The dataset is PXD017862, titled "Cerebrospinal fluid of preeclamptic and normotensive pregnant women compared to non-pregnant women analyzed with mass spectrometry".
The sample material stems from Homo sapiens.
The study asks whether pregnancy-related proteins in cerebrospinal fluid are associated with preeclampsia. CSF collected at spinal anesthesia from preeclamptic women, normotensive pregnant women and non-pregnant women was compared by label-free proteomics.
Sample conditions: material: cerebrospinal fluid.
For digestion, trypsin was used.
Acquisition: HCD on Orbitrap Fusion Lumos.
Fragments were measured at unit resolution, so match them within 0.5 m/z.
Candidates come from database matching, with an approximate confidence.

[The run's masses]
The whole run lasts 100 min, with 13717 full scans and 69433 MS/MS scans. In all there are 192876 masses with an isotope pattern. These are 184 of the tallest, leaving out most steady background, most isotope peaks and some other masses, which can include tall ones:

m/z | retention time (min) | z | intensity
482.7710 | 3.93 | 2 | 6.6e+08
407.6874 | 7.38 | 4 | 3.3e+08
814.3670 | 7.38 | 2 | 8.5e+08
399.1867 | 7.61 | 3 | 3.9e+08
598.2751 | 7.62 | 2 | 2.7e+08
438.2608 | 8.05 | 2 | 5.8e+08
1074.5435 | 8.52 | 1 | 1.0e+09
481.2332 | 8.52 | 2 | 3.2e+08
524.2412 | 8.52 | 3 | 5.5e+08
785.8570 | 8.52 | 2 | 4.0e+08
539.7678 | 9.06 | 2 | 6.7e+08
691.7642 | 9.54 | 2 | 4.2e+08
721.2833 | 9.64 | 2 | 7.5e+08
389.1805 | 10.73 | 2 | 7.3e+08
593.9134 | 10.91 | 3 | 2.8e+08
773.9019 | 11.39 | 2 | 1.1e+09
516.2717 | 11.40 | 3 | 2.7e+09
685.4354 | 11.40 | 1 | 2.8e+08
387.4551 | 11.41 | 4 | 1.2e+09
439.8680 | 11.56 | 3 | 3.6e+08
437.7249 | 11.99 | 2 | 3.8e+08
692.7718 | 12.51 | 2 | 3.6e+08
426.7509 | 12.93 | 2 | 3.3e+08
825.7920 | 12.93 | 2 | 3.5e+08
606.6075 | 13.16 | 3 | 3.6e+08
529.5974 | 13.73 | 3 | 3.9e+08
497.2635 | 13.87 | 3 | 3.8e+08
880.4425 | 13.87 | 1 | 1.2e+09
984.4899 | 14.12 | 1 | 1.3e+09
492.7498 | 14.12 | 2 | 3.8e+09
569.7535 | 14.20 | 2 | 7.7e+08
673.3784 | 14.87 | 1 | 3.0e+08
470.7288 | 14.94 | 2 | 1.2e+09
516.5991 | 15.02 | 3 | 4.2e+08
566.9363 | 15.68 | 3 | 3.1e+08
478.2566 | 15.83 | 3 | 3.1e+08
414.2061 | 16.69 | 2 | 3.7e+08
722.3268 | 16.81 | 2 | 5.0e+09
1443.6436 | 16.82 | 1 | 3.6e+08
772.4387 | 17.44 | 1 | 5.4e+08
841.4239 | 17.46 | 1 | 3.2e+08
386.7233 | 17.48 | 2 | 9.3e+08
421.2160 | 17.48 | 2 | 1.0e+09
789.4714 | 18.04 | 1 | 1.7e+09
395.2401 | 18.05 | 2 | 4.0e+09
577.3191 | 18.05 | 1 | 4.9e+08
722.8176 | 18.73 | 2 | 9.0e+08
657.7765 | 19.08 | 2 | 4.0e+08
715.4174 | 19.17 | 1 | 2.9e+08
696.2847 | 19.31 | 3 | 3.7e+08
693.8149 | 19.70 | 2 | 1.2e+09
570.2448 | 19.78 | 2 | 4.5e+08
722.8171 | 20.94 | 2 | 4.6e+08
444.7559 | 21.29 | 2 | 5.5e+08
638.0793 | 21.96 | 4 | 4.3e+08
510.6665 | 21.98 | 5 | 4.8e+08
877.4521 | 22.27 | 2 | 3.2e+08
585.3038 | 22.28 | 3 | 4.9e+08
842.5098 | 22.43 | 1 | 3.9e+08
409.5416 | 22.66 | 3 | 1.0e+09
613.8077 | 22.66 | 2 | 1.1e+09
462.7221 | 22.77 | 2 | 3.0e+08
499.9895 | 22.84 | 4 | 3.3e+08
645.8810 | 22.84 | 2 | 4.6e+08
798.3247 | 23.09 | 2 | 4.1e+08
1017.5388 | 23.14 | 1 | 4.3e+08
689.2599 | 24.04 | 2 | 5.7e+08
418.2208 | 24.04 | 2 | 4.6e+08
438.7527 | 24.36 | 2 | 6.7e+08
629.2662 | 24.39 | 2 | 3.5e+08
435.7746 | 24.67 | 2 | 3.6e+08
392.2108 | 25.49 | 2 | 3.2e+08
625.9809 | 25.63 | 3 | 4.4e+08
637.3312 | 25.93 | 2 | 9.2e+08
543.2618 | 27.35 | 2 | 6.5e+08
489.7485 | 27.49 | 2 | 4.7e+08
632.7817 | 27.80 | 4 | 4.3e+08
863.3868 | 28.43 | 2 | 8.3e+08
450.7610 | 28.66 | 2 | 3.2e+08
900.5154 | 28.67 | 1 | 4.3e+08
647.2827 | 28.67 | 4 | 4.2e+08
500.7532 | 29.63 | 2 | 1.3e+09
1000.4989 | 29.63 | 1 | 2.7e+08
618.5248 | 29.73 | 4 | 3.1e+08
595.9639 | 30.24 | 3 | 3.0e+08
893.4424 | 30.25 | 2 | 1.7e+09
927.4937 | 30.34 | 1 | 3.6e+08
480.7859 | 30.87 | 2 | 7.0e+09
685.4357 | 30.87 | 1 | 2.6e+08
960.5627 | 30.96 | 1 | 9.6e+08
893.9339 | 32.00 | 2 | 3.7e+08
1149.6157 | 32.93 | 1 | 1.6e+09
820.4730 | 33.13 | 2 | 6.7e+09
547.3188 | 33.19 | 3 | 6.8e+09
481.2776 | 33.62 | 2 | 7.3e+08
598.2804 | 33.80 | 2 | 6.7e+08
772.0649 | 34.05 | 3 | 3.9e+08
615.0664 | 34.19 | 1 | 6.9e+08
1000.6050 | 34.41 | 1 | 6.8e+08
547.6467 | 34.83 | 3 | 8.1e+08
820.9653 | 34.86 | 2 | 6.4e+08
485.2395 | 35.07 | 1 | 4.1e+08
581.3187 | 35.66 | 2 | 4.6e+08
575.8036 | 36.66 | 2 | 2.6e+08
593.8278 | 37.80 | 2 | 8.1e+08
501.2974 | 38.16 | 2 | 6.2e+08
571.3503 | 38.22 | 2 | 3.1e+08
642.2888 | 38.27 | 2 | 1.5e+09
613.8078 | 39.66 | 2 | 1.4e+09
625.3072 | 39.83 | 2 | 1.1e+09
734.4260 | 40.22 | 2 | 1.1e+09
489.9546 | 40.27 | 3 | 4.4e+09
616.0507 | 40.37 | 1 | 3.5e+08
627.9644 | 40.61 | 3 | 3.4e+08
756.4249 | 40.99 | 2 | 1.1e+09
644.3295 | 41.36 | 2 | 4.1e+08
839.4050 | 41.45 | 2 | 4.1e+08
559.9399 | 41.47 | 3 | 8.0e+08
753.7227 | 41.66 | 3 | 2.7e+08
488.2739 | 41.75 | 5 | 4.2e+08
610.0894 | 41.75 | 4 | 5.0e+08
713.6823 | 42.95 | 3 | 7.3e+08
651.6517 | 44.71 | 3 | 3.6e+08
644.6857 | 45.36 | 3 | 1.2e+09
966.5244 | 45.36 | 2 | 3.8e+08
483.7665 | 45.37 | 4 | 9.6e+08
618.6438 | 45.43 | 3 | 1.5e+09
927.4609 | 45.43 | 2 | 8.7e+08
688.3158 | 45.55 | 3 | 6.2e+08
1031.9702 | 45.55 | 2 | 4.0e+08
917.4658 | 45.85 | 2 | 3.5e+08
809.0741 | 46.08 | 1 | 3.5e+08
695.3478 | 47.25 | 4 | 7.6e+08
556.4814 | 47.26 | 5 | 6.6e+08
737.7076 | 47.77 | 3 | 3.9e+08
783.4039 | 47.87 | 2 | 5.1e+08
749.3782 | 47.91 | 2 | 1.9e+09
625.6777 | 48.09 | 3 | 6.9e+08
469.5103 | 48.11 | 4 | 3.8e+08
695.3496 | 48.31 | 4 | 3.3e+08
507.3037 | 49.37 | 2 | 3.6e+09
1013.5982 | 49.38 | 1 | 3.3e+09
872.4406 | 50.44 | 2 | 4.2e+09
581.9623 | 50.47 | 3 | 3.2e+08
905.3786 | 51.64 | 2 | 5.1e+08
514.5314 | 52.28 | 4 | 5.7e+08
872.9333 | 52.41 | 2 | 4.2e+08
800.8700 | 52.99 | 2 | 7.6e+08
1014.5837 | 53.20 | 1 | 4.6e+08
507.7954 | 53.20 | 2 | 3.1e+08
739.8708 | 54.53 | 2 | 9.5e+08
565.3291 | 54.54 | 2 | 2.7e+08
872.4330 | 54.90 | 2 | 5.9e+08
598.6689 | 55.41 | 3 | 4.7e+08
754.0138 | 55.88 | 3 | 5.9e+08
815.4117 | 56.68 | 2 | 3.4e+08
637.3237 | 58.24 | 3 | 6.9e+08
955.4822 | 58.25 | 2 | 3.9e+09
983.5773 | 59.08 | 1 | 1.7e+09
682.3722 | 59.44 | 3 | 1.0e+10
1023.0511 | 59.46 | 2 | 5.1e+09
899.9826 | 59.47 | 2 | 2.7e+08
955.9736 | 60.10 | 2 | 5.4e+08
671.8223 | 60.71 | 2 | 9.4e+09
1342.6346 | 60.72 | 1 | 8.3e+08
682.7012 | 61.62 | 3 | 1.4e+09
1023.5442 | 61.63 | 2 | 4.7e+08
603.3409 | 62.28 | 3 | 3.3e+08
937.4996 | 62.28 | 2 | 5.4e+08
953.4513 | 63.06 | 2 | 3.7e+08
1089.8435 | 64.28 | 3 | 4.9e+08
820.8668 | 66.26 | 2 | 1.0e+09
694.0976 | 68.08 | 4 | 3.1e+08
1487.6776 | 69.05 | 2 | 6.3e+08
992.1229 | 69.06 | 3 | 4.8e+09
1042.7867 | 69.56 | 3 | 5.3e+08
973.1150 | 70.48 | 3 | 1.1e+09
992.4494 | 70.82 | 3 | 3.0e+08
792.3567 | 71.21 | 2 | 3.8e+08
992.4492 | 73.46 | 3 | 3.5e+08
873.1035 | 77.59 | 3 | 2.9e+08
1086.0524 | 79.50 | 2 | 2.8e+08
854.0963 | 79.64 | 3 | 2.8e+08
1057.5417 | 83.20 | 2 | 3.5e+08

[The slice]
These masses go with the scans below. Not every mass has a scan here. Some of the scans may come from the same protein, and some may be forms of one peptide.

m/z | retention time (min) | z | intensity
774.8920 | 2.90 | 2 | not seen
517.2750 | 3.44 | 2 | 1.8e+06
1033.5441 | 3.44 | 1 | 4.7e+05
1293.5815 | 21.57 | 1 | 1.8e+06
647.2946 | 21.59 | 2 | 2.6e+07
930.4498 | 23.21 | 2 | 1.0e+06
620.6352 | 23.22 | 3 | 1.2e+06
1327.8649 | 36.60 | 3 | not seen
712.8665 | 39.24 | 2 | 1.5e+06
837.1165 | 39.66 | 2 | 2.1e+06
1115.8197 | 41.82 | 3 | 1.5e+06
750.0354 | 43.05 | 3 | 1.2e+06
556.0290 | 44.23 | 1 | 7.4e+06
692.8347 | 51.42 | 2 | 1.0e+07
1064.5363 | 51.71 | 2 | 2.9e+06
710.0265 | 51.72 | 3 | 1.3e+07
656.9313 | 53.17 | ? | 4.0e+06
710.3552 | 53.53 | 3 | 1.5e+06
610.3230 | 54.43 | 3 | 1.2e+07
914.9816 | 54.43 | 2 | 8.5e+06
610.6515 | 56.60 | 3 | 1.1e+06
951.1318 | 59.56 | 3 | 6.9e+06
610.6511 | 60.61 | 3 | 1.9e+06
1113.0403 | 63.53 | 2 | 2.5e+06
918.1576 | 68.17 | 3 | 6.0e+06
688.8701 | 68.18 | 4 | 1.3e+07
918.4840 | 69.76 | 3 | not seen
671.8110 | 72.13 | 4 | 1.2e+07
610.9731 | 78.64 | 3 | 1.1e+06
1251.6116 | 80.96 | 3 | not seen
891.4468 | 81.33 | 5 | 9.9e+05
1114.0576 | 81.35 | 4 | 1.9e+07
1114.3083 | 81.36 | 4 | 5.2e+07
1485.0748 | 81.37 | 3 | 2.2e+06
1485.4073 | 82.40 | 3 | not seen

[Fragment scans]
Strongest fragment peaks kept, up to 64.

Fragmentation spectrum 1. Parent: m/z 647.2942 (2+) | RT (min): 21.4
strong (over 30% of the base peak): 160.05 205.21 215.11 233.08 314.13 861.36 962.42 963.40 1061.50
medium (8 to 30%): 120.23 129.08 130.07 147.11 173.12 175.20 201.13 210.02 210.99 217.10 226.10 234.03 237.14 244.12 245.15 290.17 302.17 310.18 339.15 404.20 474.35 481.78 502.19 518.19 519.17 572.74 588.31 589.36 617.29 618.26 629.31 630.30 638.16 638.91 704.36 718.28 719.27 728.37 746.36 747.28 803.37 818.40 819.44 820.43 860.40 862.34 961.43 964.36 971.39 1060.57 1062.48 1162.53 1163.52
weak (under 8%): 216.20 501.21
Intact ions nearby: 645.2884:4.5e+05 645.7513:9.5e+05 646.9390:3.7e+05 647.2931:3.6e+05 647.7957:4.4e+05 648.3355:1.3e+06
What each peak is:
- 129.08: y1-H2O
- 147.11: y1
- 205.21: a2
- 215.11: b2-H2O
- 226.10: y2-H2O
- 233.08: b2
- 244.12: y2
- 314.13: b3-H2O
- 404.20: y3
- 481.78: y8 2+
- 501.21: y4-NH3
- 518.19: y4
- 519.17: y4 13C
- 617.29: y5
- 638.16: precursor-H2O 2+
- 746.36: y6
- 747.28: y6 13C
- 861.36: y7
- 862.34: y7 13C
- 962.42: y8
- 963.40: y8 13C
- 1061.50: y9
- 1062.48: y9 13C
- 1162.53: y10
- 1163.52: y10 13C
Rank 1: MTVTDQ(deam)VNC(cam)PK
Estimated confidence: high
Other candidates: MTVTDQVN(deam)C(cam)PK [very low]
Localization is not certain.

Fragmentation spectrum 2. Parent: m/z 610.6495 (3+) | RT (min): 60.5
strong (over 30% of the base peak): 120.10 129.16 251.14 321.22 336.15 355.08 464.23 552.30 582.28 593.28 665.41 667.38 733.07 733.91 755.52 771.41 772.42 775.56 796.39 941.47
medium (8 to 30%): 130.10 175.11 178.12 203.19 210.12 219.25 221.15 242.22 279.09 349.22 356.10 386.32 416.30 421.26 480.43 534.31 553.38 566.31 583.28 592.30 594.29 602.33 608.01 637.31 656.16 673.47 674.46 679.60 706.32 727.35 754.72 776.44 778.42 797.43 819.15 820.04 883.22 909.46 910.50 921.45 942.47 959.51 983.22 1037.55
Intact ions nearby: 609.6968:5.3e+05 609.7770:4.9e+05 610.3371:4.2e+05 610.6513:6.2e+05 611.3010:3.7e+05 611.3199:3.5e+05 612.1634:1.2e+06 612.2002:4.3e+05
What each peak is:
- 175.11: y1
- 219.25: y3 2+
- 251.14: b2
- 534.31: b5-H2O
- 552.30: b5
- 553.38: b5 13C
- 566.31: y4
- 582.28: b10 2+
- 665.41: b6
- 667.38: y5
- 733.07: y12 2+
- 778.42: y6-H2O
- 796.39: y6
- 797.43: y6 13C
- 909.46: y7
- 910.50: y7 13C
- 921.45: b8
- 1037.55: y8
Rank 1: HLDSVLQQLQ(deam)TEVYR
Estimated confidence: very high
Other candidates: none close

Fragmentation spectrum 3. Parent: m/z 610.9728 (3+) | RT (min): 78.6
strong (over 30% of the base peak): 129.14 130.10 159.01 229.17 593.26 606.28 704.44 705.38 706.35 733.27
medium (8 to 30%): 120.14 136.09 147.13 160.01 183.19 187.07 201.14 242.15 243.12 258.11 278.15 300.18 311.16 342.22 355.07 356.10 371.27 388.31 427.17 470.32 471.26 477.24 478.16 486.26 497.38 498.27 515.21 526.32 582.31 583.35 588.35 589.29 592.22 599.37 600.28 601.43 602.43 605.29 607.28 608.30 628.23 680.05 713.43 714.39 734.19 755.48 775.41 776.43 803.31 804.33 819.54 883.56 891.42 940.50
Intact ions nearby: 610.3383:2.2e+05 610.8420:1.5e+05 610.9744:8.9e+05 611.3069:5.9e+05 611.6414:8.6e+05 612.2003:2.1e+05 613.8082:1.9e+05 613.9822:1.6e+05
What each peak is:
- 129.14: y1-H2O
- 147.13: y1
- 159.01: immonium W
- 201.14: a2
- 229.17: b2
- 278.15: y2
- 342.22: b3
- 470.32: b4
- 477.24: y4
- 478.16: y4 13C
- 582.31: b5-NH3
- 599.37: b5
- 606.28: y5
- 607.28: y5 13C
- 704.44: b12-H2O 2+
- 705.38: y6
- 706.35: y6 13C
- 713.43: b12 2+
- 891.42: y7
- 940.50: b8
Rank 1: LDLQEINNWVQ(deam)AQMK
Estimated confidence: low
Other candidates: LDLQEINNWVQAQ(deam)MK [low]
Localization is not certain.

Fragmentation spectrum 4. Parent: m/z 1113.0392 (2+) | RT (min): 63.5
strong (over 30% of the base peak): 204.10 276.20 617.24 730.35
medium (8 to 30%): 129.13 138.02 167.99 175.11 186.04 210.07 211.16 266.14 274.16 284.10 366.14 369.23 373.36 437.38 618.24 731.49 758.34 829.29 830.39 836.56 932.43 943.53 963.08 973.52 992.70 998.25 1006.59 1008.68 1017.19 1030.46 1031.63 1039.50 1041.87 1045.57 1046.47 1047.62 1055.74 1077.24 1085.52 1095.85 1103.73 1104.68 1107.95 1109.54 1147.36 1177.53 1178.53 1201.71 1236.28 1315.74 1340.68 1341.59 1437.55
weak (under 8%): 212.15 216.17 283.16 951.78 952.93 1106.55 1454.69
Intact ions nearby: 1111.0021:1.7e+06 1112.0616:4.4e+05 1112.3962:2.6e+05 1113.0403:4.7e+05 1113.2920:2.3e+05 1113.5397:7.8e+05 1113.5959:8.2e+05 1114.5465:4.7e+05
What each peak is:
- 175.11: y1
- 276.20: y2
- 617.24: y5
- 618.24: y5 13C
- 730.35: y6
- 731.49: y6 13C
- 829.29: y7
- 943.53: y8
- 1030.46: y9
- 1031.63: y9 13C
- 1177.53: y10
- 1340.68: y11
- 1341.59: y11 13C
Rank 1: VSQGLN(deam)GDLYFSNVLPEDTR
Estimated confidence: very low
Other candidates: VSQ(deam)GLNGDLYFSNVLPEDTR [very low]; VSQGLNGDLYFSN(deam)VLPEDTR [very low]
Localization is not certain.

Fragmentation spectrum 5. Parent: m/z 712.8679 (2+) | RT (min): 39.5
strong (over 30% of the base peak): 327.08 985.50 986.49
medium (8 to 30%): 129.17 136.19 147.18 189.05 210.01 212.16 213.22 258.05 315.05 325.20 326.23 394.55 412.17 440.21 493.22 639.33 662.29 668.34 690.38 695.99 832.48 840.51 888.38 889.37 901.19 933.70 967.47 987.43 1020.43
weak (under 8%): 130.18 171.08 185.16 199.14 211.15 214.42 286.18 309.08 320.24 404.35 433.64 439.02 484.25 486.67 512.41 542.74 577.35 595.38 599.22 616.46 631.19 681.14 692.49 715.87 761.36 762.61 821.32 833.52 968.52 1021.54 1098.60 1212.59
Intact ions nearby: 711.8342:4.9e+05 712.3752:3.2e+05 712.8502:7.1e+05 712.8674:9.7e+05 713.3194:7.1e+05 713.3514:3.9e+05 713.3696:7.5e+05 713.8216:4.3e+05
What each peak is:
- 129.17: y1-H2O
- 147.18: y1
- 185.16: a2
- 309.08: b3-H2O
- 327.08: b3
- 412.17: a4
- 440.21: b4
- 493.22: y9 2+
- 616.46: b6-H2O
- 662.29: y6
- 888.38: y8
- 889.37: y8 13C
- 967.47: y9-H2O
- 985.50: y9
- 986.49: y9 13C
- 1098.60: y10
- 1212.59: y11
Rank 1: N(deam)PNLPPETVDSLK
Estimated confidence: moderate
Other candidates: NPN(deam)LPPETVDSLK [very low]
Localization is not certain.

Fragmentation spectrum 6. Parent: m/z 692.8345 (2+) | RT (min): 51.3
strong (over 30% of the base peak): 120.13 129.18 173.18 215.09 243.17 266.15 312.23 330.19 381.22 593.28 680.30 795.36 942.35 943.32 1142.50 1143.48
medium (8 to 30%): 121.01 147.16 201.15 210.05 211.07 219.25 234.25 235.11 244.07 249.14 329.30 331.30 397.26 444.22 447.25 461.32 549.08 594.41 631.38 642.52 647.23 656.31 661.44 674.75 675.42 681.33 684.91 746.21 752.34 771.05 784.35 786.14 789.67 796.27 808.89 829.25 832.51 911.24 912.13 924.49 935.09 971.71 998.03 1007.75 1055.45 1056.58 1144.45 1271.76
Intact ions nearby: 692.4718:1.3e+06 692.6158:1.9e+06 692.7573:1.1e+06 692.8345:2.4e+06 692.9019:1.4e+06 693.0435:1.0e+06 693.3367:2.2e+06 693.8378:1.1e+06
What each peak is:
- 120.13: immonium F
- 129.18: y1-H2O
- 147.16: y1
- 215.09: a2
- 234.25: y2
- 243.17: b2
- 312.23: b3-H2O
- 330.19: b3
- 381.22: y3
- 593.28: y5
- 680.30: y6
- 681.33: y6 13C
- 795.36: y7
- 796.27: y7 13C
- 942.35: y8
- 1055.45: y9
- 1056.58: y9 13C
- 1142.50: y10
- 1143.48: y10 13C
Rank 1: LQ(deam)SLFDSPDFSK
Estimated confidence: very high
Other candidates: none close

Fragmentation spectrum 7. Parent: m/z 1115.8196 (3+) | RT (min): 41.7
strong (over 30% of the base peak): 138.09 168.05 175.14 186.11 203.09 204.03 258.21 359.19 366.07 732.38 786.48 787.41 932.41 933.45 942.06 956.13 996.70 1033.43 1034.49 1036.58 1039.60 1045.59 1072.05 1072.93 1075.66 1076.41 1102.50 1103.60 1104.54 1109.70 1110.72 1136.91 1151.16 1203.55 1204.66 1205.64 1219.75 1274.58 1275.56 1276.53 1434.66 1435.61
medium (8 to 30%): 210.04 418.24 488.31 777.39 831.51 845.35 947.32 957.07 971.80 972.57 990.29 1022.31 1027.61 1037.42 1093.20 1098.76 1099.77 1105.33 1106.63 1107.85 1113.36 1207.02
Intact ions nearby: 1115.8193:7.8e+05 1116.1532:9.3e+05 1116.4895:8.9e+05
What each peak is:
- 175.14: y1
- 203.09: a2
- 210.04: y3 2+
- 359.19: b3
- 418.24: y3
- 488.31: b4
- 732.38: y6
- 777.39: b6 or y14-H2O 2+
- 786.48: y14 2+
- 845.35: y7
- 932.41: y8
- 933.45: y8 13C
- 956.13: b15 2+
- 971.80: y17 2+
- 1045.59: y9
- 1102.50: y10
- 1103.60: y10 13C
- 1109.70: precursor-H2O 3+
- 1113.36: b18-NH3 2+ or b18-H2O 2+
- 1203.55: y11
- 1207.02: b20 2+
- 1274.58: y12
- 1275.56: y12 13C
- 1434.66: y13
- 1435.61: y13 13C
Rank 1: MVQEQ(deam)C(cam)C(cam)HSQLEELHC(cam)ATGISLANEQDR via the M+1 peak
Estimated confidence: low
Other candidates: MVQEQC(cam)C(cam)HSQ(deam)LEELHC(cam)ATGISLANEQDR via the M+1 peak [low]

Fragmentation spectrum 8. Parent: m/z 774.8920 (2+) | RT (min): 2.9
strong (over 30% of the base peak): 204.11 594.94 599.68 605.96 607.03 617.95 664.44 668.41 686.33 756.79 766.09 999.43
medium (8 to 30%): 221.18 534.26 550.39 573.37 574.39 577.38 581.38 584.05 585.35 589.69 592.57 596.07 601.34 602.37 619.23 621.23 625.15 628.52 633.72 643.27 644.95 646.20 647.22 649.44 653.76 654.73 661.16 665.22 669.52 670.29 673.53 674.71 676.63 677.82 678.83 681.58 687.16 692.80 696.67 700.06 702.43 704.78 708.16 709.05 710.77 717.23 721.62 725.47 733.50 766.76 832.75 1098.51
What each peak is:
- 534.26: y5
- 550.39: b5
- 766.09: precursor-H2O 2+
- 999.43: y9
- 1098.51: y10
Rank 1: EIAHVHAEKGQSDK
Estimated confidence: very high
Other candidates: none close

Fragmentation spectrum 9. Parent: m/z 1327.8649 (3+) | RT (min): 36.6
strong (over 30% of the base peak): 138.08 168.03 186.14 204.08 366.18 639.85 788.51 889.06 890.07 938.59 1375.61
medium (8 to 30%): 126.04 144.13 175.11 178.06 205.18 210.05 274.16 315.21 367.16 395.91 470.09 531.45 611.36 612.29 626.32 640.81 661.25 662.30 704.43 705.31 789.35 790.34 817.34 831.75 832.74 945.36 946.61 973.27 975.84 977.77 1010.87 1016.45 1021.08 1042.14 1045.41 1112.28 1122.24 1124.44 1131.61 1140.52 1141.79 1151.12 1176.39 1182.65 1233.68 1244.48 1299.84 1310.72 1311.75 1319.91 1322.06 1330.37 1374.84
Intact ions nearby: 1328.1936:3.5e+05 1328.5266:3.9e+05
What each peak is:
- 175.11: y1
- 315.21: b3
- 395.91: y6 2+
- 531.45: y9 2+
- 611.36: y10 2+
- 639.85: y11 2+
- 661.25: y5
- 704.43: y12 2+
- 788.51: y14 2+
- 889.06: y17 2+
- 946.61: y18 2+
- 1010.87: y19 2+
- 1045.41: b20 2+
Rank 1: C(cam)PGC(cam)GQGVQAGC(cam)PGGC(cam)VEEEDGGSPAEGC(cam)AEAEGC(cam)LRR via the M+1 peak
Estimated confidence: low
Other candidates: C(cam)PGC(cam)GQ(deam)GVQAGC(cam)PGGC(cam)VEEEDGGSPAEGC(cam)AEAEGC(cam)LRR [very low]; C(cam)PGC(cam)GQGVQ(deam)AGC(cam)PGGC(cam)VEEEDGGSPAEGC(cam)AEAEGC(cam)LRR [very low]

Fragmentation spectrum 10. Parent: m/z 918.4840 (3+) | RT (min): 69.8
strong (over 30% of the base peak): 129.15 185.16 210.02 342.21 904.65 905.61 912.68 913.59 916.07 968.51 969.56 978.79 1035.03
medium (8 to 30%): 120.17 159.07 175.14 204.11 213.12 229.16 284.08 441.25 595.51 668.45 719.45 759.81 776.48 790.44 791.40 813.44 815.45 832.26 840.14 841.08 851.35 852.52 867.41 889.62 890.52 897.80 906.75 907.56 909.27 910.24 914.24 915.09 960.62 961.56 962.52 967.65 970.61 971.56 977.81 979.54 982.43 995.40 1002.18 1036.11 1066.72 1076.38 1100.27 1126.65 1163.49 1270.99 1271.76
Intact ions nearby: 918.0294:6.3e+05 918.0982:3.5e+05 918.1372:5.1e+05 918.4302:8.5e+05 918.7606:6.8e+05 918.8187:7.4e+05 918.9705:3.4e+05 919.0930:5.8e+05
What each peak is:
- 129.15: y1-H2O
- 159.07: immonium W
- 185.16: a2
- 204.11: y2
- 213.12: b2
- 595.51: y10 2+
- 790.44: y7
- 840.14: b15 2+
- 852.52: b8
- 889.62: y8
- 912.68: precursor-H2O 3+
- 967.65: b9
- 982.43: b17 2+
Rank 1: VLTGN(deam)PRLDLQEINNWVQAQMKGK
Estimated confidence: very low
Other candidates: VLTGNPRLDLQEIN(deam)NWVQAQMKGK [very low]; VLTGNPR(cit)LDLQEINNWVQAQMKGK [very low]; VLTGNPRLDLQEINNWVQ(deam)AQMKGK [very low]
Localization is not certain.

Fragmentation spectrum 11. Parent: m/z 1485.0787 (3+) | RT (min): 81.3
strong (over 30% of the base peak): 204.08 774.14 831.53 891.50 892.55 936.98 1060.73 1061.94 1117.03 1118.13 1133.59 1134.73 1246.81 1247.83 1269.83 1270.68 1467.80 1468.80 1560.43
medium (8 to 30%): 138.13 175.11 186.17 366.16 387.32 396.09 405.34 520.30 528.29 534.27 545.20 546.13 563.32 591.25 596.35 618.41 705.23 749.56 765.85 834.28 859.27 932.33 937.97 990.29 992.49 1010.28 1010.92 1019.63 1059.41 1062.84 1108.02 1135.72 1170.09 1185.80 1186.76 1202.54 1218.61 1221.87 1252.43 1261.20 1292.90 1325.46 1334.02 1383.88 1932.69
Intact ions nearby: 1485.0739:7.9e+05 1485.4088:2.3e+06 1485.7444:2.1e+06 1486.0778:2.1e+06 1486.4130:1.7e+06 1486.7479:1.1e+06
What each peak is:
- 175.11: y1
- 387.32: y3
- 405.34: b4
- 534.27: y4
- 563.32: a5
- 591.25: b5
- 618.41: b12 2+
- 705.23: b6
- 774.14: y12 2+
- 831.53: y13 2+
- 834.28: b7
- 891.50: y7
- 932.33: b8-NH3
- 936.98: y15 2+
- 1010.28: y16 2+
- 1019.63: y8
- 1059.41: b10-H2O
- 1060.73: y17 2+
- 1117.03: y18 2+
- 1133.59: y9
- 1134.73: b11
- 1135.72: b11 13C
- 1185.80: y19 2+
- 1246.81: y10
- 1269.83: y21 2+
- 1334.02: y22 2+
- 1383.88: y11
Rank 1: AGFEWNEDGAGTTPSPGLQPAHLTFPLDYHLNQPFIFVLR
Estimated confidence: very high
Other candidates: none close

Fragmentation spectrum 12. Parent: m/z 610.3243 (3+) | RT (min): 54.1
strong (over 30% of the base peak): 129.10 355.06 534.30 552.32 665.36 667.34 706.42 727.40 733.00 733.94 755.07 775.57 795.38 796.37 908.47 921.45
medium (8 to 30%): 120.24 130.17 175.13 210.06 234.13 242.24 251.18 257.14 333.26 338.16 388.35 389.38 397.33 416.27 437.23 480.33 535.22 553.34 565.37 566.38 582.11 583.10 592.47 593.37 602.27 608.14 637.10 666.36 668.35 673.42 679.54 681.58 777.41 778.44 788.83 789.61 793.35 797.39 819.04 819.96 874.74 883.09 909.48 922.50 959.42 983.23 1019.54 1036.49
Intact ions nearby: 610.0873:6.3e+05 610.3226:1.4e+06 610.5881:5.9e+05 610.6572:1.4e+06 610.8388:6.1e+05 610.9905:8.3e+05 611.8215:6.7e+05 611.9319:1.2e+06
Against scan 2, this peptide measures about 0.98 Da lighter. Recurring here: scan 2's b2, b5, b6, b8, y1, y4 and y5.
What each peak is:
- 175.13: y1
- 251.18: b2
- 333.26: b6 2+
- 338.16: y2
- 388.35: b7-H2O 2+
- 397.33: b7 2+
- 437.23: y3
- 552.32: b5
- 553.34: b5 13C
- 566.38: y4
- 665.36: b6
- 666.36: b6 13C
- 667.34: y5
- 668.35: y5 13C
- 777.41: y6-H2O
- 793.35: b7
- 795.38: y6
- 796.37: y6 13C
- 819.04: b14-H2O 2+
- 908.47: y7
- 909.48: y7 13C
- 921.45: b8
- 922.50: b8 13C
- 1019.54: y8-NH3
- 1036.49: y8
Rank 1: HLDSVLQQLQTEVYR
Estimated confidence: very high
Other candidates: none close

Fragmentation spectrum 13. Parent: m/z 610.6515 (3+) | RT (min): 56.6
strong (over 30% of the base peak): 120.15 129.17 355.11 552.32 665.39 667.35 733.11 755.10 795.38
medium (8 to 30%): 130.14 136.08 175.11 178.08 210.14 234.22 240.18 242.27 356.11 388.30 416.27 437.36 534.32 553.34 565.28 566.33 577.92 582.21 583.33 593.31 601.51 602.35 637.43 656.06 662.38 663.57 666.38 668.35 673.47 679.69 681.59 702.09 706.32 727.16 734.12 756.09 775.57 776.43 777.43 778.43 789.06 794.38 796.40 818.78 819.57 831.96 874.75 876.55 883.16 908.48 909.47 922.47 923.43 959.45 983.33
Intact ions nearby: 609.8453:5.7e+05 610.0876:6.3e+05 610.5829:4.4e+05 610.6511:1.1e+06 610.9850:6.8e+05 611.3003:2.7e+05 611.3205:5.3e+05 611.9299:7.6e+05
The same precursor as scan 2, but 4 min earlier. A modification may sit on another residue here, which would move the fragments between the two sites. Recurring here: that scan's b5, b6, y1, y4, y5 and y12 2+.
What each peak is:
- 136.08: immonium Y
- 175.11: y1
- 437.36: y3
- 534.32: b5-H2O
- 552.32: b5
- 553.34: b5 13C
- 566.33: y4
- 665.39: b6
- 666.38: b6 13C
- 667.35: y5
- 668.35: y5 13C
- 733.11: y12 2+
- 777.43: y6-H2O or b7-NH3
- 794.38: b7
- 795.38: y6
- 796.40: y6 13C
- 819.57: b14-H2O 2+
- 908.48: y7
- 909.47: y7 13C
- 922.47: b8
- 923.43: b8 13C
Rank 1: HLDSVLQ(deam)QLQTEVYR
Estimated confidence: high
Other candidates: HLDSVLQQ(deam)LQTEVYR [very low]
Localization is not certain.

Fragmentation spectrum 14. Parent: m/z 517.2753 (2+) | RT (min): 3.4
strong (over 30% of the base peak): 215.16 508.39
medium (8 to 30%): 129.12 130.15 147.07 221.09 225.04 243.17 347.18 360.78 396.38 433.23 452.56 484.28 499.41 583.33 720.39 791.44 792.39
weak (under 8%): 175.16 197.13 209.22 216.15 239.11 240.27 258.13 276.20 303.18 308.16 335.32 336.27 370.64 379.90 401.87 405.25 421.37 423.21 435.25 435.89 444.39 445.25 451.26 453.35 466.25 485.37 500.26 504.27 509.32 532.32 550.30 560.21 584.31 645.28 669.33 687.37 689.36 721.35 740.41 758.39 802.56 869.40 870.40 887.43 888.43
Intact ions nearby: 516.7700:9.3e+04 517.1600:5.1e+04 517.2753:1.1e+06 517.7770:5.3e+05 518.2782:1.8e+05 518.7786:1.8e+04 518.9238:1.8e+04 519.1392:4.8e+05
Relative to scan 8, this peptide measures about 515.23 Da lighter. Recurring here: scan 8's b5. Moved by the same mass: that scan's y9 to 484.28 (y4 here), y10 to 583.33 (y5 here).
What each peak is:
- 129.12: y1-H2O
- 147.07: y1
- 215.16: a2
- 225.04: b2-H2O
- 243.17: b2
- 258.13: y2-H2O
- 276.20: y2
- 347.18: y3
- 360.78: y6 2+
- 396.38: y7 2+
- 423.21: a4
- 433.23: b4-H2O
- 451.26: b4
- 466.25: y4-H2O
- 484.28: y4
- 485.37: y4 13C
- 508.39: precursor-H2O 2+
- 532.32: b5-H2O
- 550.30: b5
- 583.33: y5
- 584.31: y5 13C
- 669.33: b6-H2O
- 687.37: b6
- 720.39: y6
- 721.35: y6 13C
- 740.41: b7-H2O
- 758.39: b7
- 791.44: y7
- 792.39: y7 13C
- 869.40: b8-H2O
- 870.40: b8-H2O 13C
- 887.43: b8
- 888.43: b8 13C
Rank 1: EIAHVHAEK
Estimated confidence: very high
Other candidates: none close

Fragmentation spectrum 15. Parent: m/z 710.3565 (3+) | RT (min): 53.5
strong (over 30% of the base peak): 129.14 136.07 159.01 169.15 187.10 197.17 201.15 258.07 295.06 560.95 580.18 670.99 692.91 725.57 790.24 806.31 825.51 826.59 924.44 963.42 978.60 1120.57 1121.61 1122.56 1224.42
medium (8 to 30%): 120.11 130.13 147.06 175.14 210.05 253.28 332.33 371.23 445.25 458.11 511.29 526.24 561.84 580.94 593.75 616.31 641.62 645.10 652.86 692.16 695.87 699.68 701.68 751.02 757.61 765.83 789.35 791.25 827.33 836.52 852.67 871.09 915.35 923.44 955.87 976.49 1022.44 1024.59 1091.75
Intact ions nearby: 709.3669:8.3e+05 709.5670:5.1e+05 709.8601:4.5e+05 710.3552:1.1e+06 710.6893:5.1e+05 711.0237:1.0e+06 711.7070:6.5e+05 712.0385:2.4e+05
What each peak is:
- 129.14: y1-H2O
- 136.07: immonium Y
- 147.06: y1
- 187.10: b2
- 258.07: b3
- 445.25: y4
- 458.11: b5-H2O
- 560.95: y10 2+
- 652.86: b13 2+
- 670.99: y12 2+
- 789.35: b8
- 825.51: y7
- 827.33: y15 2+
- 871.09: y16 2+
- 924.44: y8
- 1120.57: y10
Rank 1: EGAMSAQ(deam)LGYPVVGWHIANK
Estimated confidence: moderate
Other candidates: EGAMSAQLGYPVVGWHIANK via the M+1 peak [very low]
Either deamidation, or the instrument picked a heavier isotope.

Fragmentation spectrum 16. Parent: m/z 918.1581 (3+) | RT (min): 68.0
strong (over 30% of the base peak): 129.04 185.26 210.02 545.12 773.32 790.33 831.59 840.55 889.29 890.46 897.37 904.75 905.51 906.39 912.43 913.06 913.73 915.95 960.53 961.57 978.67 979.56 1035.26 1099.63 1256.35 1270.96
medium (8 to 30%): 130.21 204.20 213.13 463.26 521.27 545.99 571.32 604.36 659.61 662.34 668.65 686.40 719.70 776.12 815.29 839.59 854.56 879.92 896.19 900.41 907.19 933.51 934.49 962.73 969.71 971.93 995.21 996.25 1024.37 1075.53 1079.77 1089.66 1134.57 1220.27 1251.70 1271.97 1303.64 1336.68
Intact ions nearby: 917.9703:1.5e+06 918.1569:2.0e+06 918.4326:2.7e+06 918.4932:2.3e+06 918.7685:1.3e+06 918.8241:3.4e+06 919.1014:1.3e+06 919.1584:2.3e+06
What each peak is:
- 129.04: y1-H2O
- 185.26: a2
- 204.20: y2
- 213.13: b2
- 463.26: y4
- 604.36: b11 2+
- 662.34: y6
- 773.32: y13 2+
- 790.33: y7
- 839.59: b15 2+
- 889.29: y8
- 890.46: y8 13C
- 912.43: precursor-H2O 3+
- 1075.53: y9
- 1079.77: b10
- 1134.57: y19 2+
- 1220.27: y21 2+
- 1270.96: y22 2+
- 1303.64: y11
- 1336.68: b12
Rank 1: VLTGNPRLDLQEINNWVQAQMKGK
Estimated confidence: very high
Other candidates: none close

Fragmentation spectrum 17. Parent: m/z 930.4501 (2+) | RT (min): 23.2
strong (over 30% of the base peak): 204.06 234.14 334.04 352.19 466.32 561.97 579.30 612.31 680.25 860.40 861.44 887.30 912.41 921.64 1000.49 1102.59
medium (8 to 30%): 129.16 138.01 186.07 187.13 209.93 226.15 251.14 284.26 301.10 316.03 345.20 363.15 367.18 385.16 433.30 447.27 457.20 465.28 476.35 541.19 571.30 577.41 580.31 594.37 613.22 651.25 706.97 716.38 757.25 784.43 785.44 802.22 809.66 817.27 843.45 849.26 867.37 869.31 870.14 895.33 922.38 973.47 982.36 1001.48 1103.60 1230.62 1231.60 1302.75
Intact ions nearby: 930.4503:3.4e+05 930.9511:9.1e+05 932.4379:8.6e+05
What each peak is:
- 129.16: y1-H2O
- 226.15: b2-H2O
- 234.14: y2
- 301.10: b3
- 345.20: y3-H2O
- 363.15: y3
- 476.35: y4
- 541.19: b5-H2O
- 577.41: y5
- 651.25: y12 2+
- 860.40: y8
- 861.44: y8 13C
- 869.31: b8-H2O
- 870.14: b8-H2O 13C
- 887.30: b8
- 921.64: precursor-H2O 2+
- 973.47: y9
- 982.36: b9-H2O
- 1000.49: b9
- 1001.48: b9 13C
- 1102.59: y10
- 1103.60: y10 13C
- 1230.62: y11
- 1231.60: y11 13C
Rank 1: ENGEEAKELPGETLESK
Estimated confidence: very high
Other candidates: none close

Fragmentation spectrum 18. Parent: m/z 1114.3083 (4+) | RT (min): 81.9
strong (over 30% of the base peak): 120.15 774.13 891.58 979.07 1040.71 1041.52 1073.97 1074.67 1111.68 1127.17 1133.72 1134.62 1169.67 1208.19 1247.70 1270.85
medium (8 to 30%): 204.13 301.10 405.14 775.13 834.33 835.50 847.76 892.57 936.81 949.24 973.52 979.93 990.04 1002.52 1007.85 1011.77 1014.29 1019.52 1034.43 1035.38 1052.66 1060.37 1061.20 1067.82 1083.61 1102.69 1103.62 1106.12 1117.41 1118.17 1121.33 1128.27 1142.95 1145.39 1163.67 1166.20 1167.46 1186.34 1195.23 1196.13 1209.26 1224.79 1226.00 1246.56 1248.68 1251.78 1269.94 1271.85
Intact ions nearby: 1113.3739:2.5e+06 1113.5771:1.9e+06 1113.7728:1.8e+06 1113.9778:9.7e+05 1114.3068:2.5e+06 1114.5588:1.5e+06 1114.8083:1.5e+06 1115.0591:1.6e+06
What each peak is:
- 120.15: immonium F
- 405.14: b4
- 774.13: y12 2+
- 834.33: b7
- 891.58: y7
- 892.57: y7 13C
- 936.81: y15 2+
- 949.24: b8
- 1002.52: y8-NH3
- 1007.85: y26 3+
- 1019.52: y8
- 1073.97: y28 3+
- 1117.41: b11-NH3 or y18 2+
- 1133.72: y9
- 1167.46: b23 2+
- 1246.56: y10
- 1269.94: y21 2+ or b35 3+
Rank 1: AGFEWNEDGAGTTPSPGLQPAHLTFPLDYHLNQPFIFVLR via the M+1 peak
Estimated confidence: high
Other candidates: none close

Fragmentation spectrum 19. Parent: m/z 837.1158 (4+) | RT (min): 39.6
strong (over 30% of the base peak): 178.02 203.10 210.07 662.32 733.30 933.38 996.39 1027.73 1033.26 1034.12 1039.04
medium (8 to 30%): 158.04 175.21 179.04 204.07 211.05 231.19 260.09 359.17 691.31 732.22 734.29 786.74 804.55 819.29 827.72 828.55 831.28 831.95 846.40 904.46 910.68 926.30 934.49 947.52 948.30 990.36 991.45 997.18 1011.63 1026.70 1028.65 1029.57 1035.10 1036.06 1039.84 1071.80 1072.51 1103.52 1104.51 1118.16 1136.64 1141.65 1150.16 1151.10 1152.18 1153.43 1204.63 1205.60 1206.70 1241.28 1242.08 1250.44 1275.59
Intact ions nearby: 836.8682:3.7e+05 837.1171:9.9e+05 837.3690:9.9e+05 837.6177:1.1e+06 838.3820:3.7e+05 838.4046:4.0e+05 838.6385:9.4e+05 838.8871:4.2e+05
What each peak is:
- 158.04: y1-NH3
- 175.21: y1
- 203.10: a2
- 210.07: y3 2+
- 231.19: b2
- 359.17: b3
- 662.32: y5
- 733.30: y6
- 734.29: y6 13C
- 786.74: y14 2+
- 846.40: y7
- 910.68: y23 3+
- 933.38: y8
- 934.49: y8 13C
- 996.39: y25 3+
- 1039.04: y26 3+
- 1103.52: y10
- 1104.51: y10 13C
- 1136.64: y20 2+
- 1150.16: b19 2+
- 1204.63: y11
- 1205.60: y11 13C
- 1206.70: b20 2+
- 1241.28: b21-H2O 2+
- 1250.44: b21 2+
- 1275.59: y12
Rank 1: MVQEQC(cam)C(cam)HSQLEELHC(cam)ATGISLANEQ(deam)DR via the M+1 peak
Estimated confidence: high
Other candidates: none close

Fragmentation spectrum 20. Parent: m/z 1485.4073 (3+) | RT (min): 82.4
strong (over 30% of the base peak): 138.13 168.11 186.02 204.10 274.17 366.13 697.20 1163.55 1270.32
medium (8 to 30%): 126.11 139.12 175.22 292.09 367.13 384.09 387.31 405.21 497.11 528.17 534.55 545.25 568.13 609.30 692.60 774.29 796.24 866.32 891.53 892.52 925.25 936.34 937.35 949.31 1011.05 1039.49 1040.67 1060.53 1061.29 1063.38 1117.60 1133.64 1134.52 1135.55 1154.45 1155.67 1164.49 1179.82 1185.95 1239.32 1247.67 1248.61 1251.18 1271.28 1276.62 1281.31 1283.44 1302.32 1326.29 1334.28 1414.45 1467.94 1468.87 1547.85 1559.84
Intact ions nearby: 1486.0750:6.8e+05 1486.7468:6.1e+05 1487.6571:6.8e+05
Compared with scan 11, this peptide measures about 0.99 Da heavier. The peaks in common include scan 11's b4, y1, y3, y4, y7, y21 2+ and y22 2+.
What each peak is:
- 175.22: y1
- 387.31: y3
- 405.21: b4
- 534.55: y4
- 891.53: y7
- 949.31: b8
- 1061.29: y17 2+
- 1117.60: y9-NH3 or y18 2+
- 1134.52: y9 or b11
- 1247.67: y10
- 1248.61: y10 13C
- 1270.32: y21 2+
- 1334.28: y22 2+
- 1467.94: y25 2+
- 1547.85: y12
- 1559.84: y27 2+
Rank 1: AGFEWNEDGAGTTPSPGLQPAHLTFPLDYHLNQ(deam)PFIFVLR
Estimated confidence: low
Other candidates: AGFEWNEDGAGTTPSPGLQPAHLTFPLDYHLN(deam)QPFIFVLR [very low]
Localization is not certain.

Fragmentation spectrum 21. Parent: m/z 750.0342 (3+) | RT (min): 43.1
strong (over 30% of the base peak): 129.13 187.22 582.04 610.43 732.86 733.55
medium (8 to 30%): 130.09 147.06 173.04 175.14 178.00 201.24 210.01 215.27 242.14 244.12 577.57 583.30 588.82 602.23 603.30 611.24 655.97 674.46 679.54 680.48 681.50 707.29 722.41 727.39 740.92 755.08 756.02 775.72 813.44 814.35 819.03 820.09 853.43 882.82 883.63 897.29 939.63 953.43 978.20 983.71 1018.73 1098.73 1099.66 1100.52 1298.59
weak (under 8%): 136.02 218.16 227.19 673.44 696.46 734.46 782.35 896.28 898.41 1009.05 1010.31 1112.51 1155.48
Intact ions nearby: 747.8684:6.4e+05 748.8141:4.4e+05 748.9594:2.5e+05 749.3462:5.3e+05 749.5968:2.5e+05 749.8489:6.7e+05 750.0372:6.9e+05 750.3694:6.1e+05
What each peak is:
- 129.13: y1-H2O
- 136.02: immonium Y
- 147.06: y1
- 187.22: a2
- 215.27: b2
- 218.16: y2
- 602.23: y5-NH3
- 707.29: b6
- 733.55: b14 2+
- 782.35: y6
- 953.43: y8
- 1155.48: y10
Rank 1: TLQ(deam)IIHVSEADSGNYQC(cam)IAK
Estimated confidence: moderate
Other candidates: none close

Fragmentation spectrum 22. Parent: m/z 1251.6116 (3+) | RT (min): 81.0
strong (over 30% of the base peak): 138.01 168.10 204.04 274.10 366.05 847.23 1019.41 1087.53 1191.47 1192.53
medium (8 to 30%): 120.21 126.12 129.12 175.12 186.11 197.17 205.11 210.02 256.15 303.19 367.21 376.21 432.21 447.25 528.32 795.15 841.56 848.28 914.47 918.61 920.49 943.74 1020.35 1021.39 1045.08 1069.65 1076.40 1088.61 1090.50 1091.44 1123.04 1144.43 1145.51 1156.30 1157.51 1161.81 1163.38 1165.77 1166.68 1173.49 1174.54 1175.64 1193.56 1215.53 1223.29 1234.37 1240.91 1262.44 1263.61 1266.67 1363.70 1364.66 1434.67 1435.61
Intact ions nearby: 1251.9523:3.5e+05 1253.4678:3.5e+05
What each peak is:
- 175.12: y1
- 303.19: y3
- 376.21: b3
- 432.21: y4
- 447.25: b4
- 847.23: y8
- 848.28: y8 13C
- 943.74: b18 2+
- 1019.41: y10
- 1020.35: y10 13C
- 1087.53: b10
- 1088.61: b10 13C
- 1090.50: y11
- 1173.49: y12-H2O
- 1174.54: b11
- 1191.47: y12
- 1192.53: y12 13C
- 1240.91: y25 2+
- 1262.44: y13
- 1263.61: y13 13C
- 1363.70: y14
- 1364.66: y14 13C
- 1434.67: y15
- 1435.61: y15 13C
Rank 1: VYLALGDQNLSPDVTLEGDAFVATATATASAEQEGAR via the M+1 peak
Estimated confidence: very low
Other candidates: VYLALGDQ(deam)NLSPDVTLEGDAFVATATATASAEQEGAR [very low]; VYLALGDQN(deam)LSPDVTLEGDAFVATATATASAEQEGAR [very low]

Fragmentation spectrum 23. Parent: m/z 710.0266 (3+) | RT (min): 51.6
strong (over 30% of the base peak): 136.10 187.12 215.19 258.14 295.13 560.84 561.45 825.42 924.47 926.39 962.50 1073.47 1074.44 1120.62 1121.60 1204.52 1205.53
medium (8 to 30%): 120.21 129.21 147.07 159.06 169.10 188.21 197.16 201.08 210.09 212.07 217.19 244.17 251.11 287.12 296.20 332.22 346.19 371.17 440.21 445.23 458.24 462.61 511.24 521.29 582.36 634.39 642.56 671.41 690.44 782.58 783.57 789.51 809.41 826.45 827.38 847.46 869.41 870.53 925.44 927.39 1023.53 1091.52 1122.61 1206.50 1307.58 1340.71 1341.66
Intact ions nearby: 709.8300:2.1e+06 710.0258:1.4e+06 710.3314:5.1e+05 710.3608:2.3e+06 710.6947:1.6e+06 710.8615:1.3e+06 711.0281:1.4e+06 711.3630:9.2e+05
What each peak is:
- 136.10: immonium Y
- 147.07: y1
- 159.06: immonium W
- 169.10: b2-H2O
- 187.12: b2
- 244.17: y2-NH3
- 258.14: b3
- 332.22: y3
- 371.17: b4-H2O
- 445.23: y4
- 458.24: b5-H2O
- 560.84: y10 2+
- 582.36: y5
- 642.56: y11 2+
- 825.42: y7
- 826.45: y7 13C
- 870.53: y16 2+
- 924.47: y8
- 925.44: y8 13C
- 962.50: y18-H2O 2+
- 1023.53: y9
- 1120.62: y10
- 1121.60: y10 13C
- 1204.52: b12
- 1205.53: b12 13C
- 1340.71: y12
- 1341.66: y12 13C
Rank 1: EGAMSAQLGYPVVGWHIANK
Estimated confidence: very high
Other candidates: none close

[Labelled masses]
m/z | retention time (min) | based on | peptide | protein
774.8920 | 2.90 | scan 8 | EIAHVHAEKGQSDK | ARMH4
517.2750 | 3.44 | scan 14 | EIAHVHAEK | ARMH4
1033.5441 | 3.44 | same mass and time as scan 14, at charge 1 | EIAHVHAEK | ARMH4
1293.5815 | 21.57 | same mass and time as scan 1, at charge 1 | MTVTDQ(deam)VNC(cam)PK (site uncertain) | APOD
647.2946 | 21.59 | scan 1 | MTVTDQ(deam)VNC(cam)PK (site uncertain) | APOD
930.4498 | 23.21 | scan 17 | ENGEEAKELPGETLESK | CGREF1
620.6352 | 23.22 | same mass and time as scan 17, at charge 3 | ENGEEAKELPGETLESK | CGREF1
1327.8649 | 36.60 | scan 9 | C(cam)PGC(cam)GQGVQAGC(cam)PGGC(cam)VEEEDGGSPAEGC(cam)AEAEGC(cam)LRR via the M+1 peak (modification uncertain) | IGFBP6
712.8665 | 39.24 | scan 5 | N(deam)PNLPPETVDSLK (site uncertain) | APOD
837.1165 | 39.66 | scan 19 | MVQEQC(cam)C(cam)HSQLEELHC(cam)ATGISLANEQ(deam)DR via the M+1 peak | FBLN1
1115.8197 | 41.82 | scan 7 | MVQEQ(deam)C(cam)C(cam)HSQLEELHC(cam)ATGISLANEQDR via the M+1 peak (uncertain) | FBLN1
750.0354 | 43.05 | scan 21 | TLQ(deam)IIHVSEADSGNYQC(cam)IAK (uncertain) | NRCAM, if the peptide is right
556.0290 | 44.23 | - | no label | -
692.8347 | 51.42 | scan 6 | LQ(deam)SLFDSPDFSK | SERPINF1
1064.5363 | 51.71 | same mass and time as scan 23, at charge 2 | EGAMSAQLGYPVVGWHIANK | DAG1
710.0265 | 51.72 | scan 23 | EGAMSAQLGYPVVGWHIANK | DAG1
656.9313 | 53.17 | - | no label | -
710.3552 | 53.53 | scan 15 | EGAMSAQ(deam)LGYPVVGWHIANK (uncertain) | DAG1
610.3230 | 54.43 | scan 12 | HLDSVLQQLQTEVYR | IGFBP6
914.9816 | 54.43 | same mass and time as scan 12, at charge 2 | HLDSVLQQLQTEVYR | IGFBP6
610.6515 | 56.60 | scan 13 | HLDSVLQ(deam)QLQTEVYR (site uncertain) | IGFBP6
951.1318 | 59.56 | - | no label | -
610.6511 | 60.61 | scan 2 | HLDSVLQQLQ(deam)TEVYR | IGFBP6
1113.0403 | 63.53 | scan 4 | VSQGLN(deam)GDLYFSNVLPEDTR (only a guess) | NRCAM, if the peptide is right
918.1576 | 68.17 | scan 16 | VLTGNPRLDLQEINNWVQAQMKGK | SERPINF1
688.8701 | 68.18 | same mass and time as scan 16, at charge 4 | VLTGNPRLDLQEINNWVQAQMKGK | SERPINF1
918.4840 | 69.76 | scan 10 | VLTGN(deam)PRLDLQEINNWVQAQMKGK (only a guess) | SERPINF1, if the peptide is right
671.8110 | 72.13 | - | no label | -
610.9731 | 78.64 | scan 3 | LDLQEINNWVQ(deam)AQMK (site uncertain) | SERPINF1
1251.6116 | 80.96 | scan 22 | VYLALGDQNLSPDVTLEGDAFVATATATASAEQEGAR via the M+1 peak (only a guess) | ICAM5, if the peptide is right
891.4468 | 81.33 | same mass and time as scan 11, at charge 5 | AGFEWNEDGAGTTPSPGLQPAHLTFPLDYHLNQPFIFVLR | SERPINF1
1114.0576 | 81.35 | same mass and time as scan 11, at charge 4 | AGFEWNEDGAGTTPSPGLQPAHLTFPLDYHLNQPFIFVLR | SERPINF1
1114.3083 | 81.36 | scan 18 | AGFEWNEDGAGTTPSPGLQPAHLTFPLDYHLNQPFIFVLR via the M+1 peak | SERPINF1
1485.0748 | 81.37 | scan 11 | AGFEWNEDGAGTTPSPGLQPAHLTFPLDYHLNQPFIFVLR | SERPINF1
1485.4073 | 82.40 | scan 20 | AGFEWNEDGAGTTPSPGLQPAHLTFPLDYHLNQ(deam)PFIFVLR (uncertain) | SERPINF1, if the peptide is right

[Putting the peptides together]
- Scans 1 and 5: 2 peptides of Apolipoprotein D (APOD, P05090). These scans cover residues 152-164 and 177-187 of its 189 residues.
- Scans 2, 9, 12 and 13: 2 peptides of Insulin-like growth factor-binding protein 6 (IGFBP6, P24592). These scans cover residues 29-66 and 166-180 of its 240 residues.
- Scans 3, 6, 11, 16 and 18: 4 peptides of Pigment epithelium-derived factor (SERPINF1, P36955). These scans cover residues 168-191, 334-345 and 360-399 of its 418 residues. Scans 10 and 20 may belong here too.
- Scans 8 and 14: 2 peptides of Armadillo-like helical domain-containing protein 4 (ARMH4, Q86TY3). These scans cover residues 36-49 of its 774 residues.